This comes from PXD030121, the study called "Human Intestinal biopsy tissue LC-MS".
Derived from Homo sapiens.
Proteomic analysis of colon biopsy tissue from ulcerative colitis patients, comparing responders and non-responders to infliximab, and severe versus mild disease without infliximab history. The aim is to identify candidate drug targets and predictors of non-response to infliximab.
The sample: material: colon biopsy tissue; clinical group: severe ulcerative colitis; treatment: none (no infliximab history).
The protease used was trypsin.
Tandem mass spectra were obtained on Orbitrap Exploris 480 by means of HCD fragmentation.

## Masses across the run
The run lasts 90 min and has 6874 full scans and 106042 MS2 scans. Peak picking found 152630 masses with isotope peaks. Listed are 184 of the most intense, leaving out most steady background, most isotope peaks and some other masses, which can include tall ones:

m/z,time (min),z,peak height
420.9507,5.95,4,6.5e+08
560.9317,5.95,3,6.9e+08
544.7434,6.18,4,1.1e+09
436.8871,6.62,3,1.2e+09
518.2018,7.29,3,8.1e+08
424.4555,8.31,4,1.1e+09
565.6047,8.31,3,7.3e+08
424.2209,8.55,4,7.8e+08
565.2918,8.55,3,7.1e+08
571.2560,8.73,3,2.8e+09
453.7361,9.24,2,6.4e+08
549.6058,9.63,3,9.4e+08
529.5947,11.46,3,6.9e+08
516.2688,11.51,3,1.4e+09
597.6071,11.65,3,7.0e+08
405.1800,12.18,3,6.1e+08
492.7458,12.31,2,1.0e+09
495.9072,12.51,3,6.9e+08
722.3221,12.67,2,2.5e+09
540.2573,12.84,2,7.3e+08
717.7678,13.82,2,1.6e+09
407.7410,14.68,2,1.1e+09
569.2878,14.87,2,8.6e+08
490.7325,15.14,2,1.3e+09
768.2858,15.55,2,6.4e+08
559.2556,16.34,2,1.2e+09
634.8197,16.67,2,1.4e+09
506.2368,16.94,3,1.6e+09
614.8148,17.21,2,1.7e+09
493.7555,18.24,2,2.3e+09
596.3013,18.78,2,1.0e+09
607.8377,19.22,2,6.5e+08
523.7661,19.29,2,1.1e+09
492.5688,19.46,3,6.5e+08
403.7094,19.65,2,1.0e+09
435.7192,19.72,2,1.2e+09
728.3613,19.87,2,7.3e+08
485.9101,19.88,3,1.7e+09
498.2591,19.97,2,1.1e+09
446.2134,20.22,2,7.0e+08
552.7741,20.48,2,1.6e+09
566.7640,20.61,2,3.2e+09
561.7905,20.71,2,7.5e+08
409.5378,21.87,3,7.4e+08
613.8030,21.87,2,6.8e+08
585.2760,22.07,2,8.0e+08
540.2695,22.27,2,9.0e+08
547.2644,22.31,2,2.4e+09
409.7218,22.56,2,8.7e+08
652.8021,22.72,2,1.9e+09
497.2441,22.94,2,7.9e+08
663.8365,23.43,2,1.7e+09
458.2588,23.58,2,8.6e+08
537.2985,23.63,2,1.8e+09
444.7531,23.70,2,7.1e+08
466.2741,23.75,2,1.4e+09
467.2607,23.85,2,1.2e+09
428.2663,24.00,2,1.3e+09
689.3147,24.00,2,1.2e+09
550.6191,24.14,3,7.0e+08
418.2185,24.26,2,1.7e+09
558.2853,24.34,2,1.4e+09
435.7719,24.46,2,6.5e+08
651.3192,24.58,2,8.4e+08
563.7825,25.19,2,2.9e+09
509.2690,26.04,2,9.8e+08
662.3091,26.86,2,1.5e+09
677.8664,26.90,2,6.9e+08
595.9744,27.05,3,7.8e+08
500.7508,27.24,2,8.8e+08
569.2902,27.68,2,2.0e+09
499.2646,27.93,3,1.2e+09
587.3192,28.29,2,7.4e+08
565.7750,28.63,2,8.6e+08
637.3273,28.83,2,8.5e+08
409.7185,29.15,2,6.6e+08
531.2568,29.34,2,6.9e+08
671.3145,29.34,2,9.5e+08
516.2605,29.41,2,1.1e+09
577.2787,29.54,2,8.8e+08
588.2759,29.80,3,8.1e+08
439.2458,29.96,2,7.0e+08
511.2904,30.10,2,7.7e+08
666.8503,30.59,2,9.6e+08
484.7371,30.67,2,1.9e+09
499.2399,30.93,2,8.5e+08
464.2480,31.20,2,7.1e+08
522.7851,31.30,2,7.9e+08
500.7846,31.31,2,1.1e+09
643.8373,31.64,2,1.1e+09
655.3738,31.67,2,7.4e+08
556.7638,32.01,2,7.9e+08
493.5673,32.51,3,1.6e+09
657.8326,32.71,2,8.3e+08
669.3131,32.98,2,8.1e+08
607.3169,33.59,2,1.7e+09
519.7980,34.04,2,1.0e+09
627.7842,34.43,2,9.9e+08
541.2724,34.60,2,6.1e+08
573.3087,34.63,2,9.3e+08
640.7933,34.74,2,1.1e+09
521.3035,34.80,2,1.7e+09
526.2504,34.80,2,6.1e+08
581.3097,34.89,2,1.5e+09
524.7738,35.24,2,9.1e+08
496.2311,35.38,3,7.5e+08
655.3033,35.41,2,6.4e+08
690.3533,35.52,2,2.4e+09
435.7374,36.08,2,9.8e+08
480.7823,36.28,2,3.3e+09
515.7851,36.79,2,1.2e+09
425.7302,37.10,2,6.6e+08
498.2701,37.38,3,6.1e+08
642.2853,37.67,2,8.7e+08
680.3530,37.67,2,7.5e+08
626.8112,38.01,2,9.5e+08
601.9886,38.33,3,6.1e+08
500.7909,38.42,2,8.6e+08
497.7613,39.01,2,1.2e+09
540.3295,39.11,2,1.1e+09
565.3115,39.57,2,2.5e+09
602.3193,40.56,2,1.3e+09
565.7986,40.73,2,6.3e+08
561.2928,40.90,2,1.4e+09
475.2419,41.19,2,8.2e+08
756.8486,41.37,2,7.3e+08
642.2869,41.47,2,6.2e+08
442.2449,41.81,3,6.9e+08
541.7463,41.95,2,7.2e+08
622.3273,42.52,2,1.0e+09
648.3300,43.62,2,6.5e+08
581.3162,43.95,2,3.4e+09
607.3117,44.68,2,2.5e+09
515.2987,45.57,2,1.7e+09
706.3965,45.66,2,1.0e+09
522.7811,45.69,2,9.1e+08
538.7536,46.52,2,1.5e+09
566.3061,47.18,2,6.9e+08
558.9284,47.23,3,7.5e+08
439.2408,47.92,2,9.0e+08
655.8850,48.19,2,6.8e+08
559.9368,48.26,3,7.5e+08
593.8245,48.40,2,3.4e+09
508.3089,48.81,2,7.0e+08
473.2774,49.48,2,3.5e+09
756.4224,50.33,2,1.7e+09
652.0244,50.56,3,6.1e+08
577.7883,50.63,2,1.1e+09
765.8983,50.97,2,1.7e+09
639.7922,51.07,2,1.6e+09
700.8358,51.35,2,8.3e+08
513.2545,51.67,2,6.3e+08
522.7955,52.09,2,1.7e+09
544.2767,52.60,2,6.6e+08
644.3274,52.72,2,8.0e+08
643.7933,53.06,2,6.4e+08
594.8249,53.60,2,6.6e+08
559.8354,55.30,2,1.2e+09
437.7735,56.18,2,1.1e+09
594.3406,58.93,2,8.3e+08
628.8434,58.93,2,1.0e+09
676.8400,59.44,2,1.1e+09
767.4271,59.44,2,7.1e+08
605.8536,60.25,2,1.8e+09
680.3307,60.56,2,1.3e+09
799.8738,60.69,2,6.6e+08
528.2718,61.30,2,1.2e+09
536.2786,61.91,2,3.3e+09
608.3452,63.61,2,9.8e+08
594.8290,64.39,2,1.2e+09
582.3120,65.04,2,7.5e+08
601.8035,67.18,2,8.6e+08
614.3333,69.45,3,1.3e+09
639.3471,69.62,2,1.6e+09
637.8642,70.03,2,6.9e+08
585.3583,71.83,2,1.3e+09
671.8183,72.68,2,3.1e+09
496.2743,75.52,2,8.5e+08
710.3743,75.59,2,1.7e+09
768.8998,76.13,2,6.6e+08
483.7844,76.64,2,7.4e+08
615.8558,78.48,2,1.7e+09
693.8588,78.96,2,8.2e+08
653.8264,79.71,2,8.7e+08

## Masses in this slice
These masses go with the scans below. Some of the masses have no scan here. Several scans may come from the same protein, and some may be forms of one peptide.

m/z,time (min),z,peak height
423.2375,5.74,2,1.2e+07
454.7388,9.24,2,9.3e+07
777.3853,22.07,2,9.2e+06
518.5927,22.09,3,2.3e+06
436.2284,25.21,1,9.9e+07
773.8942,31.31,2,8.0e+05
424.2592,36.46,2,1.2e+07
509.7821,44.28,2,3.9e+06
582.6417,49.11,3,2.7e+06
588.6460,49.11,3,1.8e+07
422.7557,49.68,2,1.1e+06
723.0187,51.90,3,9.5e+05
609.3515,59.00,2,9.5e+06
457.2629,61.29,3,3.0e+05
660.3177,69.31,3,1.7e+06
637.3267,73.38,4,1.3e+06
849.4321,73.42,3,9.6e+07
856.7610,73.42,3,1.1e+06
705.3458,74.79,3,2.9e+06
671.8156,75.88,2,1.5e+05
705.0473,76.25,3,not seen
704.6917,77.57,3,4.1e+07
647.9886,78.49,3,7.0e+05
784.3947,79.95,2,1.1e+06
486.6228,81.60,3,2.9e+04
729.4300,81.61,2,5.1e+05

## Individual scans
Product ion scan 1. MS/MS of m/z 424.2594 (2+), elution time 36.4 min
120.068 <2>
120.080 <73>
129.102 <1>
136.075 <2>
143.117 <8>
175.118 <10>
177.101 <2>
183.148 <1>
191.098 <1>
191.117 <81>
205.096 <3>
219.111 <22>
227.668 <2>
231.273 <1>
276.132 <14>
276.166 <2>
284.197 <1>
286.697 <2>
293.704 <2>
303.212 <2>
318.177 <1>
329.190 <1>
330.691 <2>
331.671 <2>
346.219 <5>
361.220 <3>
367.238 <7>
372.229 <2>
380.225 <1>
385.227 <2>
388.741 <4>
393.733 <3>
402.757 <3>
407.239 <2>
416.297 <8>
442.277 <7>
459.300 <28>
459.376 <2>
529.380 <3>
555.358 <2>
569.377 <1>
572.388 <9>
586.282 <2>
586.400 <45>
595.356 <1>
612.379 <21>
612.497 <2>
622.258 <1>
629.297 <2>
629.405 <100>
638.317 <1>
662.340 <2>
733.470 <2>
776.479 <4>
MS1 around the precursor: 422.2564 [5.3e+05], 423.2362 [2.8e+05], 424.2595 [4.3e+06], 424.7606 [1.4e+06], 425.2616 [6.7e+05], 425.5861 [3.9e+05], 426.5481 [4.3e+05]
Labelled peaks: 629.405 is y5; 191.117 is a2; 120.080 is F immonium; 459.300 is y3; 219.111 is b2; 612.379 is y5-NH3; 276.132 is b3; 175.118 is y1; 572.388 is y4; 442.277 is y3-NH3; 346.219 is y2; 388.741 is y6++; 776.479 is y6; 205.096 is int(FG); 286.697 is y4++; 555.358 is y4-NH3; 177.101 is int(FG-CO); 329.190 is y2-NH3; 318.177 is int(FGI); 284.197 is int(GIL); 380.225 is y6-NH3++
Best match: AFGILK[+43.0058]R, probable, 90%
Protein: Fumarate hydratase, mitochondrial (FH, P07954)

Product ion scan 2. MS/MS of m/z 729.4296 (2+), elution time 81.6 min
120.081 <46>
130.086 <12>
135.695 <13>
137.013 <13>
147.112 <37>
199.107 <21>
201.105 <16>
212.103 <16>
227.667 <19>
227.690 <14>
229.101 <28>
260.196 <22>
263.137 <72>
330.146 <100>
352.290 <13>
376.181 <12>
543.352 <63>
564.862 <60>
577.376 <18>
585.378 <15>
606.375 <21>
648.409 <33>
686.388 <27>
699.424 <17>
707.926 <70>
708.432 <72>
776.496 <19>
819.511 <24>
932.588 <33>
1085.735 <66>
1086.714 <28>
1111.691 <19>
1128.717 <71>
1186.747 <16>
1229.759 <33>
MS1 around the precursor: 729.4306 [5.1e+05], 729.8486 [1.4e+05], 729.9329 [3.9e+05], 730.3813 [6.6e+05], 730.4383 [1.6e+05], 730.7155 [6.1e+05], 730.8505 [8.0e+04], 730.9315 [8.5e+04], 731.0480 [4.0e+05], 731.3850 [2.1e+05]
Labelled peaks: 330.146 is b3; 1128.717 is y10; 564.862 is y10++; 120.081 is F immonium; 147.112 is y1; 1229.759 is y11; 932.588 is y8; 648.409 is y6; 229.101 is b2; 819.511 is y7; 260.196 is y2; 199.107 is int(PT); 606.375 is y11-H2O++; 1111.691 is y10-NH3; 577.376 is y5; 699.424 is int(PVIK[+43.0058]AF); 201.105 is a2; 130.086 is y1-NH3
Best match: MPTPVIK[+43.0058]AFGILK, probable, 90%
Protein: Fumarate hydratase, mitochondrial (FH, P07954)

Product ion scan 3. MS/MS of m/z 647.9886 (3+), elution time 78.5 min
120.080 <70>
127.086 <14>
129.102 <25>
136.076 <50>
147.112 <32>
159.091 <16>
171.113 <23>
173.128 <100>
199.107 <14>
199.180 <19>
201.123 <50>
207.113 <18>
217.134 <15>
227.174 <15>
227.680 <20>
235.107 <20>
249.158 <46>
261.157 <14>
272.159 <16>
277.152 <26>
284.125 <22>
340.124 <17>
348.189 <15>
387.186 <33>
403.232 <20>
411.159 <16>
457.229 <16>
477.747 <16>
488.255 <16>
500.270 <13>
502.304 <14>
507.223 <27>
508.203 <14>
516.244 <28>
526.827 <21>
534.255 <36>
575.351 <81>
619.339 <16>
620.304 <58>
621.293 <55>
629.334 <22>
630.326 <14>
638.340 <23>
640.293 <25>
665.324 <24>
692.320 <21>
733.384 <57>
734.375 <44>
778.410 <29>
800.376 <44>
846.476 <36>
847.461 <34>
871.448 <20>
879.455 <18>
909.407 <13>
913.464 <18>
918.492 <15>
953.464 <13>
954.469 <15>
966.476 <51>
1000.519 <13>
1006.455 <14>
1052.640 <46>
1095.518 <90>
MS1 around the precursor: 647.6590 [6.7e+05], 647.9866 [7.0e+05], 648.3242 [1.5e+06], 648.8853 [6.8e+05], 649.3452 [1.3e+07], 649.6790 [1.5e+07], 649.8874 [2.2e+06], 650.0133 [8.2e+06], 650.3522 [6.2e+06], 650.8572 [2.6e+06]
Labelled peaks: 1095.518 is b10; 621.293 is y5; 136.076 is Y immonium; 249.158 is a2; 734.375 is y6; 847.461 is y7; 147.112 is y1; 277.152 is b2; 129.102 is y1-H2O; 640.293 is b5; 284.125 is int(PAD); 457.229 is int(LLDN[+0.9840]); 918.492 is y8; 348.189 is b3; 508.203 is y4; 1006.455 is b9-H2O
Best match: LYAYEPADTALLLDN[+0.9840]MK, uncertain, 55%; else LYAYEPADTALLLDNMK with an M+1 precursor, outside chance, 15%; else other, outside chance, 30%
Protein: Anterior gradient protein 2 homolog (AGR2, O95994), if the peptide is right

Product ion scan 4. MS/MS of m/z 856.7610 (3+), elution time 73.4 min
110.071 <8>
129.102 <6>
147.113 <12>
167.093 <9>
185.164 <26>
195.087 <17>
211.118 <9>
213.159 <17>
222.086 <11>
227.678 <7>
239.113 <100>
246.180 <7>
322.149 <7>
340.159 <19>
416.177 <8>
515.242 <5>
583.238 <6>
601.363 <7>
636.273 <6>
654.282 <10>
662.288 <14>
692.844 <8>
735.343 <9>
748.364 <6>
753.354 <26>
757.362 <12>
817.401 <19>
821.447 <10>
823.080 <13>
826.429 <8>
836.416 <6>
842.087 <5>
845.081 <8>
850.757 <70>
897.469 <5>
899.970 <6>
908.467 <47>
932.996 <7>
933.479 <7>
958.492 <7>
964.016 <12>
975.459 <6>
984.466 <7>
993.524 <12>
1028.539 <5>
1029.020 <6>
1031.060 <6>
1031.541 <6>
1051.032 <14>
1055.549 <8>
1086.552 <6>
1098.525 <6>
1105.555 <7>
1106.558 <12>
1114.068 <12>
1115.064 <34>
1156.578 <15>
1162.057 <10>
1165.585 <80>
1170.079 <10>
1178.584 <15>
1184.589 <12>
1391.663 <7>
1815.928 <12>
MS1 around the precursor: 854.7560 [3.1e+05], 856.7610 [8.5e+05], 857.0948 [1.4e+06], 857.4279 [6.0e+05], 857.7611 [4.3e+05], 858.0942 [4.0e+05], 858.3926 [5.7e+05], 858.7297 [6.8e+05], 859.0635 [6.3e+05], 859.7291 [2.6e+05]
Labelled peaks: no ion series assigned
Best match: no reliable match

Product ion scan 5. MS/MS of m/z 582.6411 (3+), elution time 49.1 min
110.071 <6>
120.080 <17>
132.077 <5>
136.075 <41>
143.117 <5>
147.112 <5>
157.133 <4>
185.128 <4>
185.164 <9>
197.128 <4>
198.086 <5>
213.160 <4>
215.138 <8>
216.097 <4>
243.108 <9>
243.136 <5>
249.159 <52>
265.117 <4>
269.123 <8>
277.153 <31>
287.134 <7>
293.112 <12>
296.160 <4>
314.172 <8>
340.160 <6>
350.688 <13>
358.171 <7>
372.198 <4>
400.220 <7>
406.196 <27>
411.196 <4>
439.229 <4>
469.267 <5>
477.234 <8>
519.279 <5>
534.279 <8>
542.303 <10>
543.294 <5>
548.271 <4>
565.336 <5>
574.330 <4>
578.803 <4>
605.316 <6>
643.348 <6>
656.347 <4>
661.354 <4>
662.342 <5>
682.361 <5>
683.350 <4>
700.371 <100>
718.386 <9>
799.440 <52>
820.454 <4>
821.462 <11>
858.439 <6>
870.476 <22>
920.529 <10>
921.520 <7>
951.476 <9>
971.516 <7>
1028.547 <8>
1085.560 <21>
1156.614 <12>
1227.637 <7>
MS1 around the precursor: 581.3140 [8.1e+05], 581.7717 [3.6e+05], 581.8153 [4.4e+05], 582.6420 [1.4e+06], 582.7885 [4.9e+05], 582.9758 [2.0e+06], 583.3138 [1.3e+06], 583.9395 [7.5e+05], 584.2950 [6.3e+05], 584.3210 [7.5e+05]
Labelled peaks: 700.371 is y7; 249.159 is a2; 799.440 is y8; 136.075 is Y immonium; 277.153 is b2; 406.196 is b3; 870.476 is y9; 1085.560 is y12; 350.688 is y7++; 293.112 is int(YE); 1156.614 is y13; 542.303 is y5; 314.172 is int(ELA); 1028.547 is y11; 477.234 is int(YELA); 534.279 is y12-H2O++; 400.220 is y8++; 971.516 is y10; 1227.637 is y14; 287.134 is int(AGGT); 858.439 is b9-H2O; 643.348 is y6; 605.316 is y14-H2O++; 682.361 is y7-H2O; 198.086 is int(NT[-18.0106]); 519.279 is b4; 543.294 is y12++; 661.354 is b6; 683.350 is y7-NH3; 265.117 is int(YE-CO); 216.097 is int(GGT); 296.160 is int(ELA-H2O); 372.198 is y3; 185.128 is int(LA); 157.133 is int(LA-CO); 578.803 is y13++
Best match: IYELAAGGTAVGTGLNT[-18.0106]R, probable, 85%; else other, outside chance, 15%
Protein: Fumarate hydratase, mitochondrial (FH, P07954)

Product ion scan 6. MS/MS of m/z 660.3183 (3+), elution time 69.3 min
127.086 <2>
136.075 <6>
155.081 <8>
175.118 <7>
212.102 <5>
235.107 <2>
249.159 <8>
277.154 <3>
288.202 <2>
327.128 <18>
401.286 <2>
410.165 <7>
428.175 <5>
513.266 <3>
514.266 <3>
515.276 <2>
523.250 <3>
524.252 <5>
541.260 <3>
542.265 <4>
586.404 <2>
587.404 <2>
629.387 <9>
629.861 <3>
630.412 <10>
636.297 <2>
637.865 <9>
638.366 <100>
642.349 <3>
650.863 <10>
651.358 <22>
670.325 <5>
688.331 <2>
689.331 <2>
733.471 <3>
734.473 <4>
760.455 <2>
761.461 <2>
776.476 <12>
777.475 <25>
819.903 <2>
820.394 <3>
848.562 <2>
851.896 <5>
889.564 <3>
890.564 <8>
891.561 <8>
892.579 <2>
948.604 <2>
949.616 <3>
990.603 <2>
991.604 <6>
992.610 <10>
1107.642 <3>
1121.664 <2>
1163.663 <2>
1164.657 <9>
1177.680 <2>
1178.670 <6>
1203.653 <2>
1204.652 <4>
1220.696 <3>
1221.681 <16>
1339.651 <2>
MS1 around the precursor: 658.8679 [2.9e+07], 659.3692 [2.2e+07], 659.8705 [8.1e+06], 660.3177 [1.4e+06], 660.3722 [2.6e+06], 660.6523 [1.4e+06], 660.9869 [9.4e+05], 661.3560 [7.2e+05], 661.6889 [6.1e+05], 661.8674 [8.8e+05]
Labelled peaks: no ion series assigned
Best match: no confident match

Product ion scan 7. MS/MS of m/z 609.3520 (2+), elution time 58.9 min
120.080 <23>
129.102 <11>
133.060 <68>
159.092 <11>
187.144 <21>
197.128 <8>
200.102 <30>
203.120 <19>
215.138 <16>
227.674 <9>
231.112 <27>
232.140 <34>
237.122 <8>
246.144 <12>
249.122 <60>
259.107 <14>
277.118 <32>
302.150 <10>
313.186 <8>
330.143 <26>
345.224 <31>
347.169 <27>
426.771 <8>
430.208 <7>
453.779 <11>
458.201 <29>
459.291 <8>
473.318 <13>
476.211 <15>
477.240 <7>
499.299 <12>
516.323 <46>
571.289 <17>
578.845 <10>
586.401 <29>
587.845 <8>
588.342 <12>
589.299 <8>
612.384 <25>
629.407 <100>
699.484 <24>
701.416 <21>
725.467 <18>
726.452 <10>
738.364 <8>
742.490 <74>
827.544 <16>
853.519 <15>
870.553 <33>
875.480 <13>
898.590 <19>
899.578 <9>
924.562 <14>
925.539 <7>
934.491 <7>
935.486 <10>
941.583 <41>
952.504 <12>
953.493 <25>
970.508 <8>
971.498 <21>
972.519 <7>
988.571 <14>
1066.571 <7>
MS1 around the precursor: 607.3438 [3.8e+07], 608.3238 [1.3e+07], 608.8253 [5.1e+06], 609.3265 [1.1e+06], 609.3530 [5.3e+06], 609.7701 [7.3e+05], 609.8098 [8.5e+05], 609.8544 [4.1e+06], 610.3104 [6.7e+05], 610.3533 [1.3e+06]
Labelled peaks: 629.407 is y5; 742.490 is y6; 249.122 is a2; 516.323 is y4; 941.583 is y8; 232.140 is y2; 870.553 is y7; 277.118 is b2; 345.224 is y3; 200.102 is int(AQ); 458.201 is b4-H2O; 347.169 is int(FAQ); 330.143 is b3-H2O; 612.384 is y5-NH3; 120.080 is F immonium; 725.467 is y6-NH3; 571.289 is b5-H2O; 853.519 is y7-NH3; 476.211 is b4; 259.107 is b2-H2O; 924.562 is y8-NH3; 499.299 is y4-NH3; 313.186 is int(AQI); 589.299 is b5
Best match: EFAQIIK[+43.0058]IGR, probable, 90%
Protein: Fumarate hydratase, mitochondrial (FH, P07954)

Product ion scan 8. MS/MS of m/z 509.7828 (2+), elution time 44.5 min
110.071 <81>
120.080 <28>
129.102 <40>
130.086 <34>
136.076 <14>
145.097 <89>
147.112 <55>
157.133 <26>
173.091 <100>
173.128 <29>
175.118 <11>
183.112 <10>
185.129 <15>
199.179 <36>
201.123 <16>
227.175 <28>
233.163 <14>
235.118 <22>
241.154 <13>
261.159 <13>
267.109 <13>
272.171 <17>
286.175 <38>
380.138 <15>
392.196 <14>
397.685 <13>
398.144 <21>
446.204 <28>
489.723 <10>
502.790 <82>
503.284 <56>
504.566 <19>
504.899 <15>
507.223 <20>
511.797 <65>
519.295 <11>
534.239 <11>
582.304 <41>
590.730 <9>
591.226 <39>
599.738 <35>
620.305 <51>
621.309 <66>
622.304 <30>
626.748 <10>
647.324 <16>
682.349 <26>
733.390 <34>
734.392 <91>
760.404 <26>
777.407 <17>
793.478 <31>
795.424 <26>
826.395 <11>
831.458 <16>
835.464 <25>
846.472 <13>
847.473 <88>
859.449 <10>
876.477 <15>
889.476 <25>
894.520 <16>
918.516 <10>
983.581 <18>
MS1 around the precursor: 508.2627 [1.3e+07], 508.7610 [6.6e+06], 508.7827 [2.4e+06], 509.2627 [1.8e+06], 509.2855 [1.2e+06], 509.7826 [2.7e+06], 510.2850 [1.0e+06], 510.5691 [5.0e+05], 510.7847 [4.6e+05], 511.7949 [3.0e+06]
Labelled peaks: 173.091 is b2; 145.097 is a2; 147.112 is y1; 620.305 is y5; 129.102 is y1-H2O; 286.175 is b3; 130.086 is y1-NH3; 733.390 is y6; 507.223 is y4; 392.196 is y3; 846.472 is y7
Best match: TALLLDNMK, secure, 99%
Protein: Anterior gradient protein 2 homolog (AGR2, O95994)

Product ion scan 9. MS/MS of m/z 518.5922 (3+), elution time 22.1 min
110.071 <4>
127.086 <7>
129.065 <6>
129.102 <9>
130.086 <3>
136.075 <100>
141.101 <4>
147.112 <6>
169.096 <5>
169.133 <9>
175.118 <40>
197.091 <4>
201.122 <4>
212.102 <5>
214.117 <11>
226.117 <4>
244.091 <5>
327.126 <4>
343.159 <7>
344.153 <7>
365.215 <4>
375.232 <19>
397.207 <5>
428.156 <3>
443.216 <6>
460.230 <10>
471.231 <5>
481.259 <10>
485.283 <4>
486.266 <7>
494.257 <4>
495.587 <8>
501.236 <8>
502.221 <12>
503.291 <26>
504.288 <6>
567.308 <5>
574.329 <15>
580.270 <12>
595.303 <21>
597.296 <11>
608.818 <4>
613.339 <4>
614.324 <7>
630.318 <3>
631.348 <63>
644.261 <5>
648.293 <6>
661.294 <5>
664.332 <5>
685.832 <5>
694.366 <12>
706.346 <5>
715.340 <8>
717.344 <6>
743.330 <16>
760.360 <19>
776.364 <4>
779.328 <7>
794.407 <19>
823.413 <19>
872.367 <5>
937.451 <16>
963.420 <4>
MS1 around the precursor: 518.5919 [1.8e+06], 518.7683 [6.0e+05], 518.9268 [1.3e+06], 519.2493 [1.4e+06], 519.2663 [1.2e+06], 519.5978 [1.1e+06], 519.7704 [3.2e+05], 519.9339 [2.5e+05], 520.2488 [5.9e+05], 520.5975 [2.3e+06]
Labelled peaks: 136.075 is Y immonium; 631.348 is y6; 175.118 is y1; 503.291 is y4; 760.360 is b6; 794.407 is y7; 375.232 is y3; 743.330 is b6-NH3; 574.329 is y5; 580.270 is b5-NH3; 597.296 is b5; 614.324 is y6-NH3; 486.266 is y4-NH3; 129.065 is int(GA); 471.231 is y12+++; 212.102 is int(PN); 706.346 is y12++; 201.122 is int(TV); 613.339 is y6-H2O; 485.283 is y4-H2O; 327.126 is int(PND); 963.420 is b8-NH3
Best match: [+43.0058]-VPNDKYYGAQTVR, uncertain, 45%; else VPNDK[+43.0058]YYGAQTVR, uncertain, 40%
Protein: Fumarate hydratase, mitochondrial (FH, P07954)

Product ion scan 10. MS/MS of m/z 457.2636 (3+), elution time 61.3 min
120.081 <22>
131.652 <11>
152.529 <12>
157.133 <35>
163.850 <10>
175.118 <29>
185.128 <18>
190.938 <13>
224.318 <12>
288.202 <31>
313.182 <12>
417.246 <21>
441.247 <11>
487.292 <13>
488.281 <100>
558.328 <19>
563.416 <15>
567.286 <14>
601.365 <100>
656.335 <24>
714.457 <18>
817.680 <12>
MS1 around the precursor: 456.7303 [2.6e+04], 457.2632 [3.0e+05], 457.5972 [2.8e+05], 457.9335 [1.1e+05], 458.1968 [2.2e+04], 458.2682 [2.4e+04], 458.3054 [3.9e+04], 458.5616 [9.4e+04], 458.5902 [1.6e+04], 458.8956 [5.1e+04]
Labelled peaks: 601.365 is y5; 488.281 is y4; 157.133 is a2; 288.202 is y2; 175.118 is y1; 656.335 is b7; 417.246 is y3; 714.457 is y6; 185.128 is b2; 313.182 is b3; 441.247 is b5
Best match: ALQGASQIIAEIR, secure, 99%
Protein: Dynamin-1-like protein (DNM1L, O00429)

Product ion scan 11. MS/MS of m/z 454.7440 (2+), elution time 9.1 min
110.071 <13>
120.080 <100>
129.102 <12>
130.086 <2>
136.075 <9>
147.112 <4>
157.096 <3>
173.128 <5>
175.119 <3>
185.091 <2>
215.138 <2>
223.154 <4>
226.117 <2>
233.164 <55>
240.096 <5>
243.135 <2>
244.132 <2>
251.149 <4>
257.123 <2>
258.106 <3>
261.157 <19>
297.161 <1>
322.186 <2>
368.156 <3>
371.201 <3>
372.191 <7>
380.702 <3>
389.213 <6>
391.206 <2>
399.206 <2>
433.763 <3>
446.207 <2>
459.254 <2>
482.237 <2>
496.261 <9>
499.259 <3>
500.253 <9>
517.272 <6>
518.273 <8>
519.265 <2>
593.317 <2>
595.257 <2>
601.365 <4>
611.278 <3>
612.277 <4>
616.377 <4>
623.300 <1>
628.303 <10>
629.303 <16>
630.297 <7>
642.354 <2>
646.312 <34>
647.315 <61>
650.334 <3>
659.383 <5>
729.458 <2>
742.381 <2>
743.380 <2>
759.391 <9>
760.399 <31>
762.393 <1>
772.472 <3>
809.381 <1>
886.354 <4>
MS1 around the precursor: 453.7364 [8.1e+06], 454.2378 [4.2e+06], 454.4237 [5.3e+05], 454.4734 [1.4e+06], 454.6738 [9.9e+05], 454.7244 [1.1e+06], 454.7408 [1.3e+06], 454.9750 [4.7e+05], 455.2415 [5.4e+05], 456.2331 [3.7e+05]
Labelled peaks: 129.102 is y1-H2O; 136.075 is Y immonium; 601.365 is y5; 147.112 is y1; 243.135 is y4-NH3++; 130.086 is y1-NH3
Best match: SGYVQQVK, outside chance, 30%; else other, favoured, 70%
Protein: Fumarate hydratase, mitochondrial (FH, P07954), if the peptide is right

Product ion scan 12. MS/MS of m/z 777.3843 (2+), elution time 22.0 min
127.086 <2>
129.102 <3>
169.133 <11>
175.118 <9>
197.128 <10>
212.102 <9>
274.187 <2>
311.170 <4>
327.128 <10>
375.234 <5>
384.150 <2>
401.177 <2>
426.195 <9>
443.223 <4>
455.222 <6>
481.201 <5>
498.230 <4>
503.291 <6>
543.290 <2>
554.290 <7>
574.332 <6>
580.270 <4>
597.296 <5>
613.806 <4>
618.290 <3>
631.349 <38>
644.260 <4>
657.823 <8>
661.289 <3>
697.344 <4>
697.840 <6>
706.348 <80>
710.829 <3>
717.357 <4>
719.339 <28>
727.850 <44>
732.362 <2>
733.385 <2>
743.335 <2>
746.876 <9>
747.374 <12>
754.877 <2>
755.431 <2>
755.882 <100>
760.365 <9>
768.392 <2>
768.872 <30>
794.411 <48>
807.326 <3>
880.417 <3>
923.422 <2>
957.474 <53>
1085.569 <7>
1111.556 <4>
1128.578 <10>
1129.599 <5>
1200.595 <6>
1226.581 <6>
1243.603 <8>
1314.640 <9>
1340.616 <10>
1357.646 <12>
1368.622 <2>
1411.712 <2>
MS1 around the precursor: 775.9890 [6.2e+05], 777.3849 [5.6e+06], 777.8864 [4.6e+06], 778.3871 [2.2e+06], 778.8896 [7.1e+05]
Labelled peaks: 957.474 is y8; 794.411 is y7; 727.850 is y12++; 631.349 is y6; 768.872 is p-NH3++; 719.339 is y12-NH3++; 1357.646 is y11; 169.133 is a2; 1128.578 is y9; 197.128 is b2; 327.128 is int(PND); 1340.616 is y11-NH3; 175.118 is y1; 760.365 is b6; 212.102 is int(PN); 426.195 is b4; 1243.603 is y10; 1226.581 is y10-NH3; 503.291 is y4; 574.332 is y5; 597.296 is b5; 375.234 is y3; 498.230 is int(K[+43.0058]YY); 1111.556 is y9-NH3; 580.270 is b5-NH3; 311.170 is b3; 661.289 is int(PNDK[+43.0058]Y); 743.335 is b6-NH3; 384.150 is int(YYG); 732.362 is a6; 401.177 is int(NDK[+43.0058]); 274.187 is y2; 923.422 is b7
Best match: VPNDK[+43.0058]YYGAQTVR, probable, 90%
Protein: Fumarate hydratase, mitochondrial (FH, P07954)

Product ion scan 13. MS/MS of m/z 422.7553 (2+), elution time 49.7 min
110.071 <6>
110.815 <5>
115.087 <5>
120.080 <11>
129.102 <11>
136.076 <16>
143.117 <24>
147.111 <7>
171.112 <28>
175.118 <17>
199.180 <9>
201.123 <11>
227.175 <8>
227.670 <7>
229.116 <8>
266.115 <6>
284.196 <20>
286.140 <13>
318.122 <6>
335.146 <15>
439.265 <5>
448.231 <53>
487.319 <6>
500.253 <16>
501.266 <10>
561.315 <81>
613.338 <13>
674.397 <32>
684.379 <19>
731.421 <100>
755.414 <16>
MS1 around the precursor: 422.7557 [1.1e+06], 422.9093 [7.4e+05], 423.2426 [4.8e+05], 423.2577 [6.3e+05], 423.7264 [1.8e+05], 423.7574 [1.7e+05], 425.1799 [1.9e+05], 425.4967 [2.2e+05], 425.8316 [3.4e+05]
Labelled peaks: 731.421 is y6; 561.315 is y4; 448.231 is y3; 674.397 is y5; 171.112 is b2; 143.117 is a2; 284.196 is b3; 175.118 is y1; 335.146 is y2; 199.180 is int(LL-CO); 227.175 is int(LL); 318.122 is y2-NH3
Best match: LGLLLC[+57.0215]R, secure, 99%
Protein: Sialoadhesin (SIGLEC1, Q9BZZ2)

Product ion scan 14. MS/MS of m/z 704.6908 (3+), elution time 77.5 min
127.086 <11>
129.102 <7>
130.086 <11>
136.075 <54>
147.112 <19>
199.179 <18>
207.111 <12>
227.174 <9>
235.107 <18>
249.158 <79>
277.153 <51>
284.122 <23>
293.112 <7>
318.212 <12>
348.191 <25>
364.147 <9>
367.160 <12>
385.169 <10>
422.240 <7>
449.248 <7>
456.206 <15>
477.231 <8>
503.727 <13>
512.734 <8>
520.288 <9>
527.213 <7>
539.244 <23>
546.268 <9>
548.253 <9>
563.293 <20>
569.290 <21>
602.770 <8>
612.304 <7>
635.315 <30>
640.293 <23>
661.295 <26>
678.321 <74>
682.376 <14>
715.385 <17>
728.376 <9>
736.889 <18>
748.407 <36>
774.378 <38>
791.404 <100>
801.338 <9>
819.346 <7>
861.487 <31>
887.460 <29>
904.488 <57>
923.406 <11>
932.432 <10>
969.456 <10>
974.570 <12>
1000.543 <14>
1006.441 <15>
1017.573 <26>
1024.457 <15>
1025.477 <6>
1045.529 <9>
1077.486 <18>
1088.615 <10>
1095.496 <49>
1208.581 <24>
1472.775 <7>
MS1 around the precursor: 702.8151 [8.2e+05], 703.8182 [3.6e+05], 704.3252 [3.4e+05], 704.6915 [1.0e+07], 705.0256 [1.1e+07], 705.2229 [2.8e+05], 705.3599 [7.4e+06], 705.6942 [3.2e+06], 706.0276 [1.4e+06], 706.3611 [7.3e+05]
Labelled peaks: 791.404 is y6; 249.158 is a2; 678.321 is y5; 904.488 is y7; 136.075 is Y immonium; 277.153 is b2; 1095.496 is b10; 774.378 is y6-NH3; 887.460 is y7-NH3; 1017.573 is y8; 661.295 is y5-NH3; 348.191 is b3; 1208.581 is b11; 640.293 is b5; 284.122 is int(PAD); 569.290 is int(PADTAL); 563.293 is y4; 147.112 is y1; 1077.486 is b10-H2O; 736.889 is y13++; 235.107 is int(YA); 199.179 is int(LL-CO); 1024.457 is b9; 1006.441 is b9-H2O; 456.206 is int(PADTA); 1000.543 is y8-NH3; 207.111 is int(YA-CO); 318.212 is y2; 923.406 is b8; 130.086 is y1-NH3; 385.169 is int(PADT); 1088.615 is y9; 728.376 is y13-NH3++; 227.174 is int(LL); 546.268 is y4-NH3; 364.147 is int(AYE); 612.304 is a5; 527.213 is int(YAYE); 1472.775 is y13; 449.248 is y3; 129.102 is y1-H2O; 293.112 is int(YE)
Best match: LYAYEPADTALLLDNMK[+43.0058]K, probable, 90%
Protein: Anterior gradient protein 2 homolog (AGR2, O95994)

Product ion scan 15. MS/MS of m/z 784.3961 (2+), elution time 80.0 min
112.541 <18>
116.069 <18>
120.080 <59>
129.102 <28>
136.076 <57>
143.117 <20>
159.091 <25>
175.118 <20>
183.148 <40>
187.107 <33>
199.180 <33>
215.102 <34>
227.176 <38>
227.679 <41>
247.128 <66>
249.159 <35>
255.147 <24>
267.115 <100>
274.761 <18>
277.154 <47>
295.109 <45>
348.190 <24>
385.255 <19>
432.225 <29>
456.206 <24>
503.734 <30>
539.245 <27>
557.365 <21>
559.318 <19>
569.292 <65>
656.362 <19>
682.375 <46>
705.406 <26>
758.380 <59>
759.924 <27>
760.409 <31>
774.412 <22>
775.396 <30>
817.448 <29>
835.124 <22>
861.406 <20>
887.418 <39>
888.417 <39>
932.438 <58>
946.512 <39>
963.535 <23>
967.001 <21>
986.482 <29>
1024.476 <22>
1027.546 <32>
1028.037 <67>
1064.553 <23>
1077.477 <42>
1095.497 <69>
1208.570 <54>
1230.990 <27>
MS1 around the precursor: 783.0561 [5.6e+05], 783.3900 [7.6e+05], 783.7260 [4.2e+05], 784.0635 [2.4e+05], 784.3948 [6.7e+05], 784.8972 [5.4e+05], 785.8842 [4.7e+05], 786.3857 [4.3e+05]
Relative to scan 14, the neutral mass is about 544.27 Da lighter. The peaks in common include that scan's b2, b3, b10 and b11. Shifted by that mass: that scan's y6 to 247.128 (y2 here).
Labelled peaks: 1095.497 is b10; 247.128 is y2; 569.292 is int(PADTAL); 136.076 is Y immonium; 1208.570 is b11; 277.154 is b2; 1077.477 is b10-H2O; 249.159 is a2; 760.409 is y7; 775.396 is p-H2O++; 456.206 is int(PADTA); 348.190 is b3
Best match: LYAYEPADTALLLD, secure, 99%
Protein: Anterior gradient protein 2 homolog (AGR2, O95994)

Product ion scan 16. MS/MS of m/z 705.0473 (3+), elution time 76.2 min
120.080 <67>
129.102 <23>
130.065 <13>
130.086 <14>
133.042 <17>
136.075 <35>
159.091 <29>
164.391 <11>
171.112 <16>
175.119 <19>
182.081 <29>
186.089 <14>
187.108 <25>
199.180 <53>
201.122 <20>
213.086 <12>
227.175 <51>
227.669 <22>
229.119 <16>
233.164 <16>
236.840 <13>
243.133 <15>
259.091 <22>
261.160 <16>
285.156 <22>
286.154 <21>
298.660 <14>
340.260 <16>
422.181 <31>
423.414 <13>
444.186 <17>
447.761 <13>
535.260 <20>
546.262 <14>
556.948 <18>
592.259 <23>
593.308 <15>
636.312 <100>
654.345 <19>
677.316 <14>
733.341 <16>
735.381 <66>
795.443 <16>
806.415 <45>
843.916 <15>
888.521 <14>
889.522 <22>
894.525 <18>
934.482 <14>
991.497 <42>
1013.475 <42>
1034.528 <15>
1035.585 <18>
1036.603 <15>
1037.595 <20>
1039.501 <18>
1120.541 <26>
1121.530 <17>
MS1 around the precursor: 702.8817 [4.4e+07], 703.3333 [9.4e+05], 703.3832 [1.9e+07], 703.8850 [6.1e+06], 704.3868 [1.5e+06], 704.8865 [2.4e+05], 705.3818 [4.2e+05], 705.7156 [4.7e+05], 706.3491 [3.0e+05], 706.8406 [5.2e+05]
Labelled peaks: 636.312 is y5; 735.381 is y6; 199.180 is a2; 227.175 is b2; 806.415 is y7; 991.497 is y9; 422.181 is y3; 1120.541 is y10; 535.260 is y4; 175.119 is y1; 894.525 is b9; 133.042 is C(cam) immonium; 340.260 is b3; 843.916 is y16++; 934.482 is y8
Best match: LLISPAAEVVEGQAVTLSC[+57.0215]R, secure, 99%
Protein: Sialoadhesin (SIGLEC1, Q9BZZ2)

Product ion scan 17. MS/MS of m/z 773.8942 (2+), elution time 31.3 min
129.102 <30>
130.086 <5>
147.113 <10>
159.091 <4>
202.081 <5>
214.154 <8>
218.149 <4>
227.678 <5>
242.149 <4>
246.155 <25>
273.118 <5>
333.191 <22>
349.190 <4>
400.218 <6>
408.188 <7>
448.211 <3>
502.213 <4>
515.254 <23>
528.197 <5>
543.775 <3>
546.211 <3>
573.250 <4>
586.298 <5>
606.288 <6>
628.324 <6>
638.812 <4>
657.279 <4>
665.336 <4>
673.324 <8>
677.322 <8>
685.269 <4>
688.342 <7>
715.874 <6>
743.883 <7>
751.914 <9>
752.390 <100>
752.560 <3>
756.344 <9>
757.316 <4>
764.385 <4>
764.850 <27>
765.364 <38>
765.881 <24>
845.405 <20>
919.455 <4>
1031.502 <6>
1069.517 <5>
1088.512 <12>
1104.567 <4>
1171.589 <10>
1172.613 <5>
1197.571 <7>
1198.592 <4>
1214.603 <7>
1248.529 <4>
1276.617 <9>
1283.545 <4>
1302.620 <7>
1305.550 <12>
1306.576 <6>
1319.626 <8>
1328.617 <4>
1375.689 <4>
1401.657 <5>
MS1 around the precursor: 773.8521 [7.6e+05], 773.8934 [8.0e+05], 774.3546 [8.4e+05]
Labelled peaks: 129.102 is y1-H2O; 515.254 is b5; 333.191 is y2; 147.113 is y1; 677.322 is y6; 1319.626 is y12; 1302.620 is y12-NH3; 1197.571 is b12-NH3; 1214.603 is b12; 400.218 is b4; 606.288 is y5; 628.324 is b6; 130.086 is y1-NH3; 1401.657 is y13-NH3; 919.455 is y8; 159.091 is W immonium; 448.211 is y3
Best match: KVGDDIAK[+43.0058]ATGDWK, favoured, 70%; else K[+43.0058]VGDDIAKATGDWK, outside chance, 15%
Protein: Large ribosomal subunit protein uL11 (RPL12, P30050)

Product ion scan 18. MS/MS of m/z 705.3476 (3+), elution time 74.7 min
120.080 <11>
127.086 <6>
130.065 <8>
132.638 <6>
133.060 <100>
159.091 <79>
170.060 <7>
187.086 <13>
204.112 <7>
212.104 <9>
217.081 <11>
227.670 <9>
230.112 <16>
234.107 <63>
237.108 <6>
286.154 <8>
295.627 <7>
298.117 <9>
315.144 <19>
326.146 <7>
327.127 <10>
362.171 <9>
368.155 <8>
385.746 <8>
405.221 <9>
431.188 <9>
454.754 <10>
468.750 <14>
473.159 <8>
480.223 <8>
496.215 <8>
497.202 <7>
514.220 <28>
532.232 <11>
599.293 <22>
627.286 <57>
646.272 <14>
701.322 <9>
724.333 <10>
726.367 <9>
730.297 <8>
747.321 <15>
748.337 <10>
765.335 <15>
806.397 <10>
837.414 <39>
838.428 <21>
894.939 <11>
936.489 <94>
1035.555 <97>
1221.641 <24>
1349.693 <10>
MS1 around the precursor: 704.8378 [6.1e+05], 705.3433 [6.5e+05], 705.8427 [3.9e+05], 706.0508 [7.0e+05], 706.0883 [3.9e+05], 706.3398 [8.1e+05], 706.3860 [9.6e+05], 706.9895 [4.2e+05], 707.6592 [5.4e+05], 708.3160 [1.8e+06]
Labelled peaks: 133.060 is y1; 1035.555 is b9; 936.489 is b8; 159.091 is W immonium; 234.107 is y2; 627.286 is b5; 837.414 is b7; 1221.641 is b10; 599.293 is a5; 315.144 is int(WQ); 230.112 is int(QT); 765.335 is y8; 747.321 is y8-H2O; 468.750 is b8++; 646.272 is y7-H2O; 217.081 is y2-NH3; 120.080 is F immonium; 1349.693 is b11; 724.333 is b6; 212.104 is int(QT-H2O); 362.171 is y3; 286.154 is int(VW); 480.223 is b4
Best match: LNDHFPLVVWQTGSGTQTN, secure, 99%
Protein: Fumarate hydratase, mitochondrial (FH, P07954)

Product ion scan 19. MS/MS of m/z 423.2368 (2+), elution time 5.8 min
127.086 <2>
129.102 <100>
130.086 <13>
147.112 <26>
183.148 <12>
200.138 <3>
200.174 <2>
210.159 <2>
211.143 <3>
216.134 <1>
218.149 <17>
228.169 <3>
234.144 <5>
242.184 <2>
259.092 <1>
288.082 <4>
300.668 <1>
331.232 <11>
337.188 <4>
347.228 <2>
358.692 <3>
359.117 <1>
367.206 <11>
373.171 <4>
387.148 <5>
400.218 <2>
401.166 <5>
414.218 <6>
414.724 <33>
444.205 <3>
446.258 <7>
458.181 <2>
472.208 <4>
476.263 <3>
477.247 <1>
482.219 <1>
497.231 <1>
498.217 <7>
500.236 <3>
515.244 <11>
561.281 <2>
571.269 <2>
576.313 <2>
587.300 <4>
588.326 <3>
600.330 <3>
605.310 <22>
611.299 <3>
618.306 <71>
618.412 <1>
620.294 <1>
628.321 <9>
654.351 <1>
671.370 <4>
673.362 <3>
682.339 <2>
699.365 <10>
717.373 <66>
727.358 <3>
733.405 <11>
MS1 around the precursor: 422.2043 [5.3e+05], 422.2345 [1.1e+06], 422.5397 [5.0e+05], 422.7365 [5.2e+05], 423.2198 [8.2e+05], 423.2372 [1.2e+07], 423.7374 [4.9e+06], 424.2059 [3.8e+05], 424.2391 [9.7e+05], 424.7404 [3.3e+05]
Labelled peaks: 129.102 is y1-H2O; 618.306 is y6; 717.373 is y7; 414.724 is p-NH3++; 147.112 is y1; 218.149 is y2; 130.086 is y1-NH3; 331.232 is y3; 515.244 is b5; 699.365 is b7; 628.321 is b6; 446.258 is y4; 498.217 is b5-NH3; 387.148 is int(VGDD); 401.166 is int(GDDI); 288.082 is int(GDD); 671.370 is a7; 211.143 is b2-NH3; 600.330 is a6; 611.299 is b6-NH3; 200.138 is y2-H2O; 228.169 is b2; 400.218 is b4; 200.174 is a2; 682.339 is b7-NH3; 561.281 is y5; 210.159 is b2-H2O; 497.231 is b5-H2O
Best match: KVGDDIAK, secure, 99%
Protein: Large ribosomal subunit protein uL11 (RPL12, P30050)

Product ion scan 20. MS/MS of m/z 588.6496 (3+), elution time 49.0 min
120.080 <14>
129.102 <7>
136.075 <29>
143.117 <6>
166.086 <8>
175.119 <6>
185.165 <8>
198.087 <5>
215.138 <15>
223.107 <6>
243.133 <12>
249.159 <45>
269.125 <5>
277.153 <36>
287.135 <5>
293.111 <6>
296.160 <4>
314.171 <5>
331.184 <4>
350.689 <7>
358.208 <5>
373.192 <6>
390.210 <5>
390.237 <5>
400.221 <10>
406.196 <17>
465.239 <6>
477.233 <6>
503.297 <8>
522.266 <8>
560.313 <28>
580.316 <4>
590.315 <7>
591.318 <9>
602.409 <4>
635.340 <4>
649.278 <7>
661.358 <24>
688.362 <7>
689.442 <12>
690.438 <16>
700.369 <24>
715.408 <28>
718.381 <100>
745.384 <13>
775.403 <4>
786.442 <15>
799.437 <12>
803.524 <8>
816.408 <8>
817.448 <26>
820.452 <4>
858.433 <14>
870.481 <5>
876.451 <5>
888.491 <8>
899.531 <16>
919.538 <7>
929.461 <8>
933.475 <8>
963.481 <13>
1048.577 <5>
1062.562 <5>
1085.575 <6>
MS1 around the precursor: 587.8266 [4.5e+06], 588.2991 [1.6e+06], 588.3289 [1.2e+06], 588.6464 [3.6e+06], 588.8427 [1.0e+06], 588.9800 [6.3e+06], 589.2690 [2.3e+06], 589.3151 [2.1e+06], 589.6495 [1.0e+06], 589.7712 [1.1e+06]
Relative to scan 5, the neutral mass is about 18.03 Da heavier. The peaks in common include that scan's b2, b3 and b6. Moved by the same mass: that scan's y8 to 817.448, y9 to 888.491.
Labelled peaks: 718.381 is b7; 249.159 is a2; 277.153 is b2; 136.075 is Y immonium; 560.313 is y5; 817.448 is y8; 661.358 is b6; 700.369 is b7-H2O; 406.196 is b3; 215.138 is int(EL-CO); 858.433 is b9-H2O; 799.437 is y8-H2O; 243.133 is int(EL); 400.221 is y8-H2O++; 888.491 is y9; 503.297 is y4; 929.461 is b10-H2O; 590.315 is b5; 350.689 is y7-H2O++; 293.111 is int(YE); 175.119 is y1; 477.233 is int(YELA); 1085.575 is b12-H2O; 870.481 is y9-H2O; 876.451 is b9; 390.210 is y3; 314.171 is int(ELA); 287.135 is int(AGGT); 775.403 is b8; 331.184 is y6++; 296.160 is int(ELA-H2O)
Best match: IYELAAGGTAVGTGLNTR, probable, 90%
Protein: Fumarate hydratase, mitochondrial (FH, P07954)

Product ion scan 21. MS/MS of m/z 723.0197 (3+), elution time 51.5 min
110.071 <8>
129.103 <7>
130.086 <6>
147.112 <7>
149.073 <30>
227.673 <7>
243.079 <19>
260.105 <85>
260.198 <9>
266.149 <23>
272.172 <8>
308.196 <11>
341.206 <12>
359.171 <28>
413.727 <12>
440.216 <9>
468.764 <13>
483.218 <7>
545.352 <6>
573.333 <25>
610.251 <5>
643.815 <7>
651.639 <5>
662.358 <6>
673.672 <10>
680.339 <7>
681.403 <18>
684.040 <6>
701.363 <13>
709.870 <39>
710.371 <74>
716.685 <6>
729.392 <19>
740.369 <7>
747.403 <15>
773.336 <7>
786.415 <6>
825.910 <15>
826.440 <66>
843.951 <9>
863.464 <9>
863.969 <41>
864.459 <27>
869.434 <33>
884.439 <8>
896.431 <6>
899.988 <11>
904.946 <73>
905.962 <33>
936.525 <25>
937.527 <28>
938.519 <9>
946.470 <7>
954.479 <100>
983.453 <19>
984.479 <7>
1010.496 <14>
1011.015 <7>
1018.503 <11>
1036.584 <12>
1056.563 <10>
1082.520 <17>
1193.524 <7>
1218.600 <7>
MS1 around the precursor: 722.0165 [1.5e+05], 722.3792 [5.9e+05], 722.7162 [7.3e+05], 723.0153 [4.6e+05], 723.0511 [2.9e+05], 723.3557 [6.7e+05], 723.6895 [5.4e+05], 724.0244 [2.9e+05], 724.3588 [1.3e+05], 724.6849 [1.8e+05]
Labelled peaks: 954.479 is y18++; 260.105 is b2; 904.946 is y17++; 826.440 is y7; 869.434 is y16++; 359.171 is b3; 243.079 is b2-NH3; 729.392 is y6; 825.910 is y15++; 1036.584 is y9; 413.727 is y7++; 1018.503 is y19++; 308.196 is int(PLP); 260.198 is y2; 740.369 is y13++; 129.103 is y1-H2O; 147.112 is y1; 680.339 is int(PPGWEI); 896.431 is y17-NH3++; 130.086 is y1-NH3
Best match: MQVASGNGDRDPLPPGWEIK, secure, 99%
Protein: BAG family molecular chaperone regulator 3 (BAG3, O95817)

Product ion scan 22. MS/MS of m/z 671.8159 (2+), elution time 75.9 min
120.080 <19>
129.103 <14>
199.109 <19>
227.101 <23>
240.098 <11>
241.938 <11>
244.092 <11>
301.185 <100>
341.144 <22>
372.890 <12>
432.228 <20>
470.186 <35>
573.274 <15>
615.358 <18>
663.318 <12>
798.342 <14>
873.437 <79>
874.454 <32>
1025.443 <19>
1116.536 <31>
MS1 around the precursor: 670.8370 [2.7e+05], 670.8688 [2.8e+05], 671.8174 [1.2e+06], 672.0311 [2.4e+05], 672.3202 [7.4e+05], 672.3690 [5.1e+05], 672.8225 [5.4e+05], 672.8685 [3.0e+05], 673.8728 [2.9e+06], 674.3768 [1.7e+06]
Labelled peaks: 301.185 is y3; 873.437 is y9; 470.186 is b4; 1116.536 is y11; 227.101 is b2; 341.144 is b3; 432.228 is y4; 199.109 is a2; 1025.443 is b10-NH3; 129.103 is y1-H2O; 663.318 is p-NH3++; 244.092 is int(EN)
Best match: PENEPGSSIMPGK, secure, 99%
Protein: Fumarate hydratase, mitochondrial (FH, P07954)

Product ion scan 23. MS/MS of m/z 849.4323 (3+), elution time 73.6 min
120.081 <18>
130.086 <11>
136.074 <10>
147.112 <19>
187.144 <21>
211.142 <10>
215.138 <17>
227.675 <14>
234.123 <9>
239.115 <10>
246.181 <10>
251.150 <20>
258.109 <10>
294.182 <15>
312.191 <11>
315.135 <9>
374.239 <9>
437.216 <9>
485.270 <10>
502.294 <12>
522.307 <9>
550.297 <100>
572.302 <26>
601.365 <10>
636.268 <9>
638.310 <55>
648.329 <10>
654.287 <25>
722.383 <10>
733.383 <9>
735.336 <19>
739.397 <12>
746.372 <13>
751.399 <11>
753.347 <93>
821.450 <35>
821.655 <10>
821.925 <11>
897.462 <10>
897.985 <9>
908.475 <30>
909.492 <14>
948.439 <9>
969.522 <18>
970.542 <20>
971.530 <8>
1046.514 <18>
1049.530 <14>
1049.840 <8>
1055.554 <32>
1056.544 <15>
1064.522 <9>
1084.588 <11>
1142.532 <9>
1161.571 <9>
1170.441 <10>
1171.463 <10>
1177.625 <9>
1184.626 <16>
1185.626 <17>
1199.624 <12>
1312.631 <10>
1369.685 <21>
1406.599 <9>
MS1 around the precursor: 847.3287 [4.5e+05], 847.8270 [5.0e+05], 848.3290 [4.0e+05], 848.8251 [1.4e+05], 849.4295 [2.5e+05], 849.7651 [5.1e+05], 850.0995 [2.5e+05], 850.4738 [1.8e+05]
Labelled peaks: 753.347 is b7; 821.450 is y7; 1055.554 is y9; 908.475 is y8; 654.287 is b6; 1369.685 is y12; 187.144 is int(LT-CO); 147.112 is y1; 735.336 is b7-H2O; 120.081 is F immonium; 1046.514 is b10-H2O; 215.138 is int(LT); 294.182 is int(PLT-H2O); 746.372 is b14++; 502.294 is y4; 130.086 is y1-NH3; 312.191 is int(PLT); 239.115 is b2; 258.109 is int(QE); 648.329 is y11-NH3++; 485.270 is y4-NH3; 601.365 is y5; 246.181 is y2; 897.462 is y16++; 136.074 is Y immonium; 211.142 is int(PL); 1312.631 is y11; 1064.522 is b10; 1142.532 is b21-NH3++; 733.383 is y13-NH3++; 374.239 is y3; 636.268 is b6-H2O; 1177.625 is b11
Best match: THTQDAVPLTLGQEFSGYVQQVK, secure, 99%
Protein: Fumarate hydratase, mitochondrial (FH, P07954)

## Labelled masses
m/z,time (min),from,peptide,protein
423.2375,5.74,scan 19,KVGDDIAK,RPL12
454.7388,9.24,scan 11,SGYVQQVK (only a guess),"FH, if the peptide is right"
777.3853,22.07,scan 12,VPNDK[+43.0058]YYGAQTVR,FH
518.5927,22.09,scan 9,[+43.0058]-VPNDKYYGAQTVR (site uncertain),FH
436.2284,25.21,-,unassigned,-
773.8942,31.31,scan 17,KVGDDIAK[+43.0058]ATGDWK (site uncertain),RPL12
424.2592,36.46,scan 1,AFGILK[+43.0058]R,FH
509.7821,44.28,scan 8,TALLLDNMK,AGR2
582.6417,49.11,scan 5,IYELAAGGTAVGTGLNT[-18.0106]R,FH
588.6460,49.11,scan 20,IYELAAGGTAVGTGLNTR,FH
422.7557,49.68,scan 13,LGLLLC[+57.0215]R,SIGLEC1
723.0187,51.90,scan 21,MQVASGNGDRDPLPPGWEIK,BAG3
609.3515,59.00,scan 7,EFAQIIK[+43.0058]IGR,FH
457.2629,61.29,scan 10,ALQGASQIIAEIR,DNM1L
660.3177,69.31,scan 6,unassigned,-
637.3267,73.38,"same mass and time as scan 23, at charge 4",THTQDAVPLTLGQEFSGYVQQVK,FH
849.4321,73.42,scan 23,THTQDAVPLTLGQEFSGYVQQVK,FH
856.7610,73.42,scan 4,unassigned,-
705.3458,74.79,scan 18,LNDHFPLVVWQTGSGTQTN,FH
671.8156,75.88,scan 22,PENEPGSSIMPGK,FH
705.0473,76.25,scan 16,LLISPAAEVVEGQAVTLSC[+57.0215]R,SIGLEC1
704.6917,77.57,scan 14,LYAYEPADTALLLDNMK[+43.0058]K,AGR2
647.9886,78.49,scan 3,LYAYEPADTALLLDN[+0.9840]MK (uncertain),"AGR2, if the peptide is right"
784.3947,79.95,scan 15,LYAYEPADTALLLD,AGR2
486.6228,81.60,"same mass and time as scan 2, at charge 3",MPTPVIK[+43.0058]AFGILK,FH
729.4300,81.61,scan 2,MPTPVIK[+43.0058]AFGILK,FH

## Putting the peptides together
- Scans 1, 2, 5, 7, 9, 12, 18, 20, 22 and 23: 8 peptides of Fumarate hydratase, mitochondrial (FH, P07954). These scans cover residues 62-74, 88-101, 132-150, 224-256, 269-286 and 359-371 of its 510 residues. Scan 11 may belong here too.
- Scans 8, 14 and 15: 3 peptides of Anterior gradient protein 2 homolog (AGR2, O95994). These scans cover residues 149-166 of its 175 residues. Scan 3 may belong here too.
- Scans 13 and 16: 2 peptides of Sialoadhesin (SIGLEC1, Q9BZZ2). These scans cover residues 513-532 and 1000-1006 of its 1709 residues.
- Scans 17 and 19: 2 peptides of Large ribosomal subunit protein uL11 (RPL12, P30050). These scans cover residues 41-54 of its 165 residues.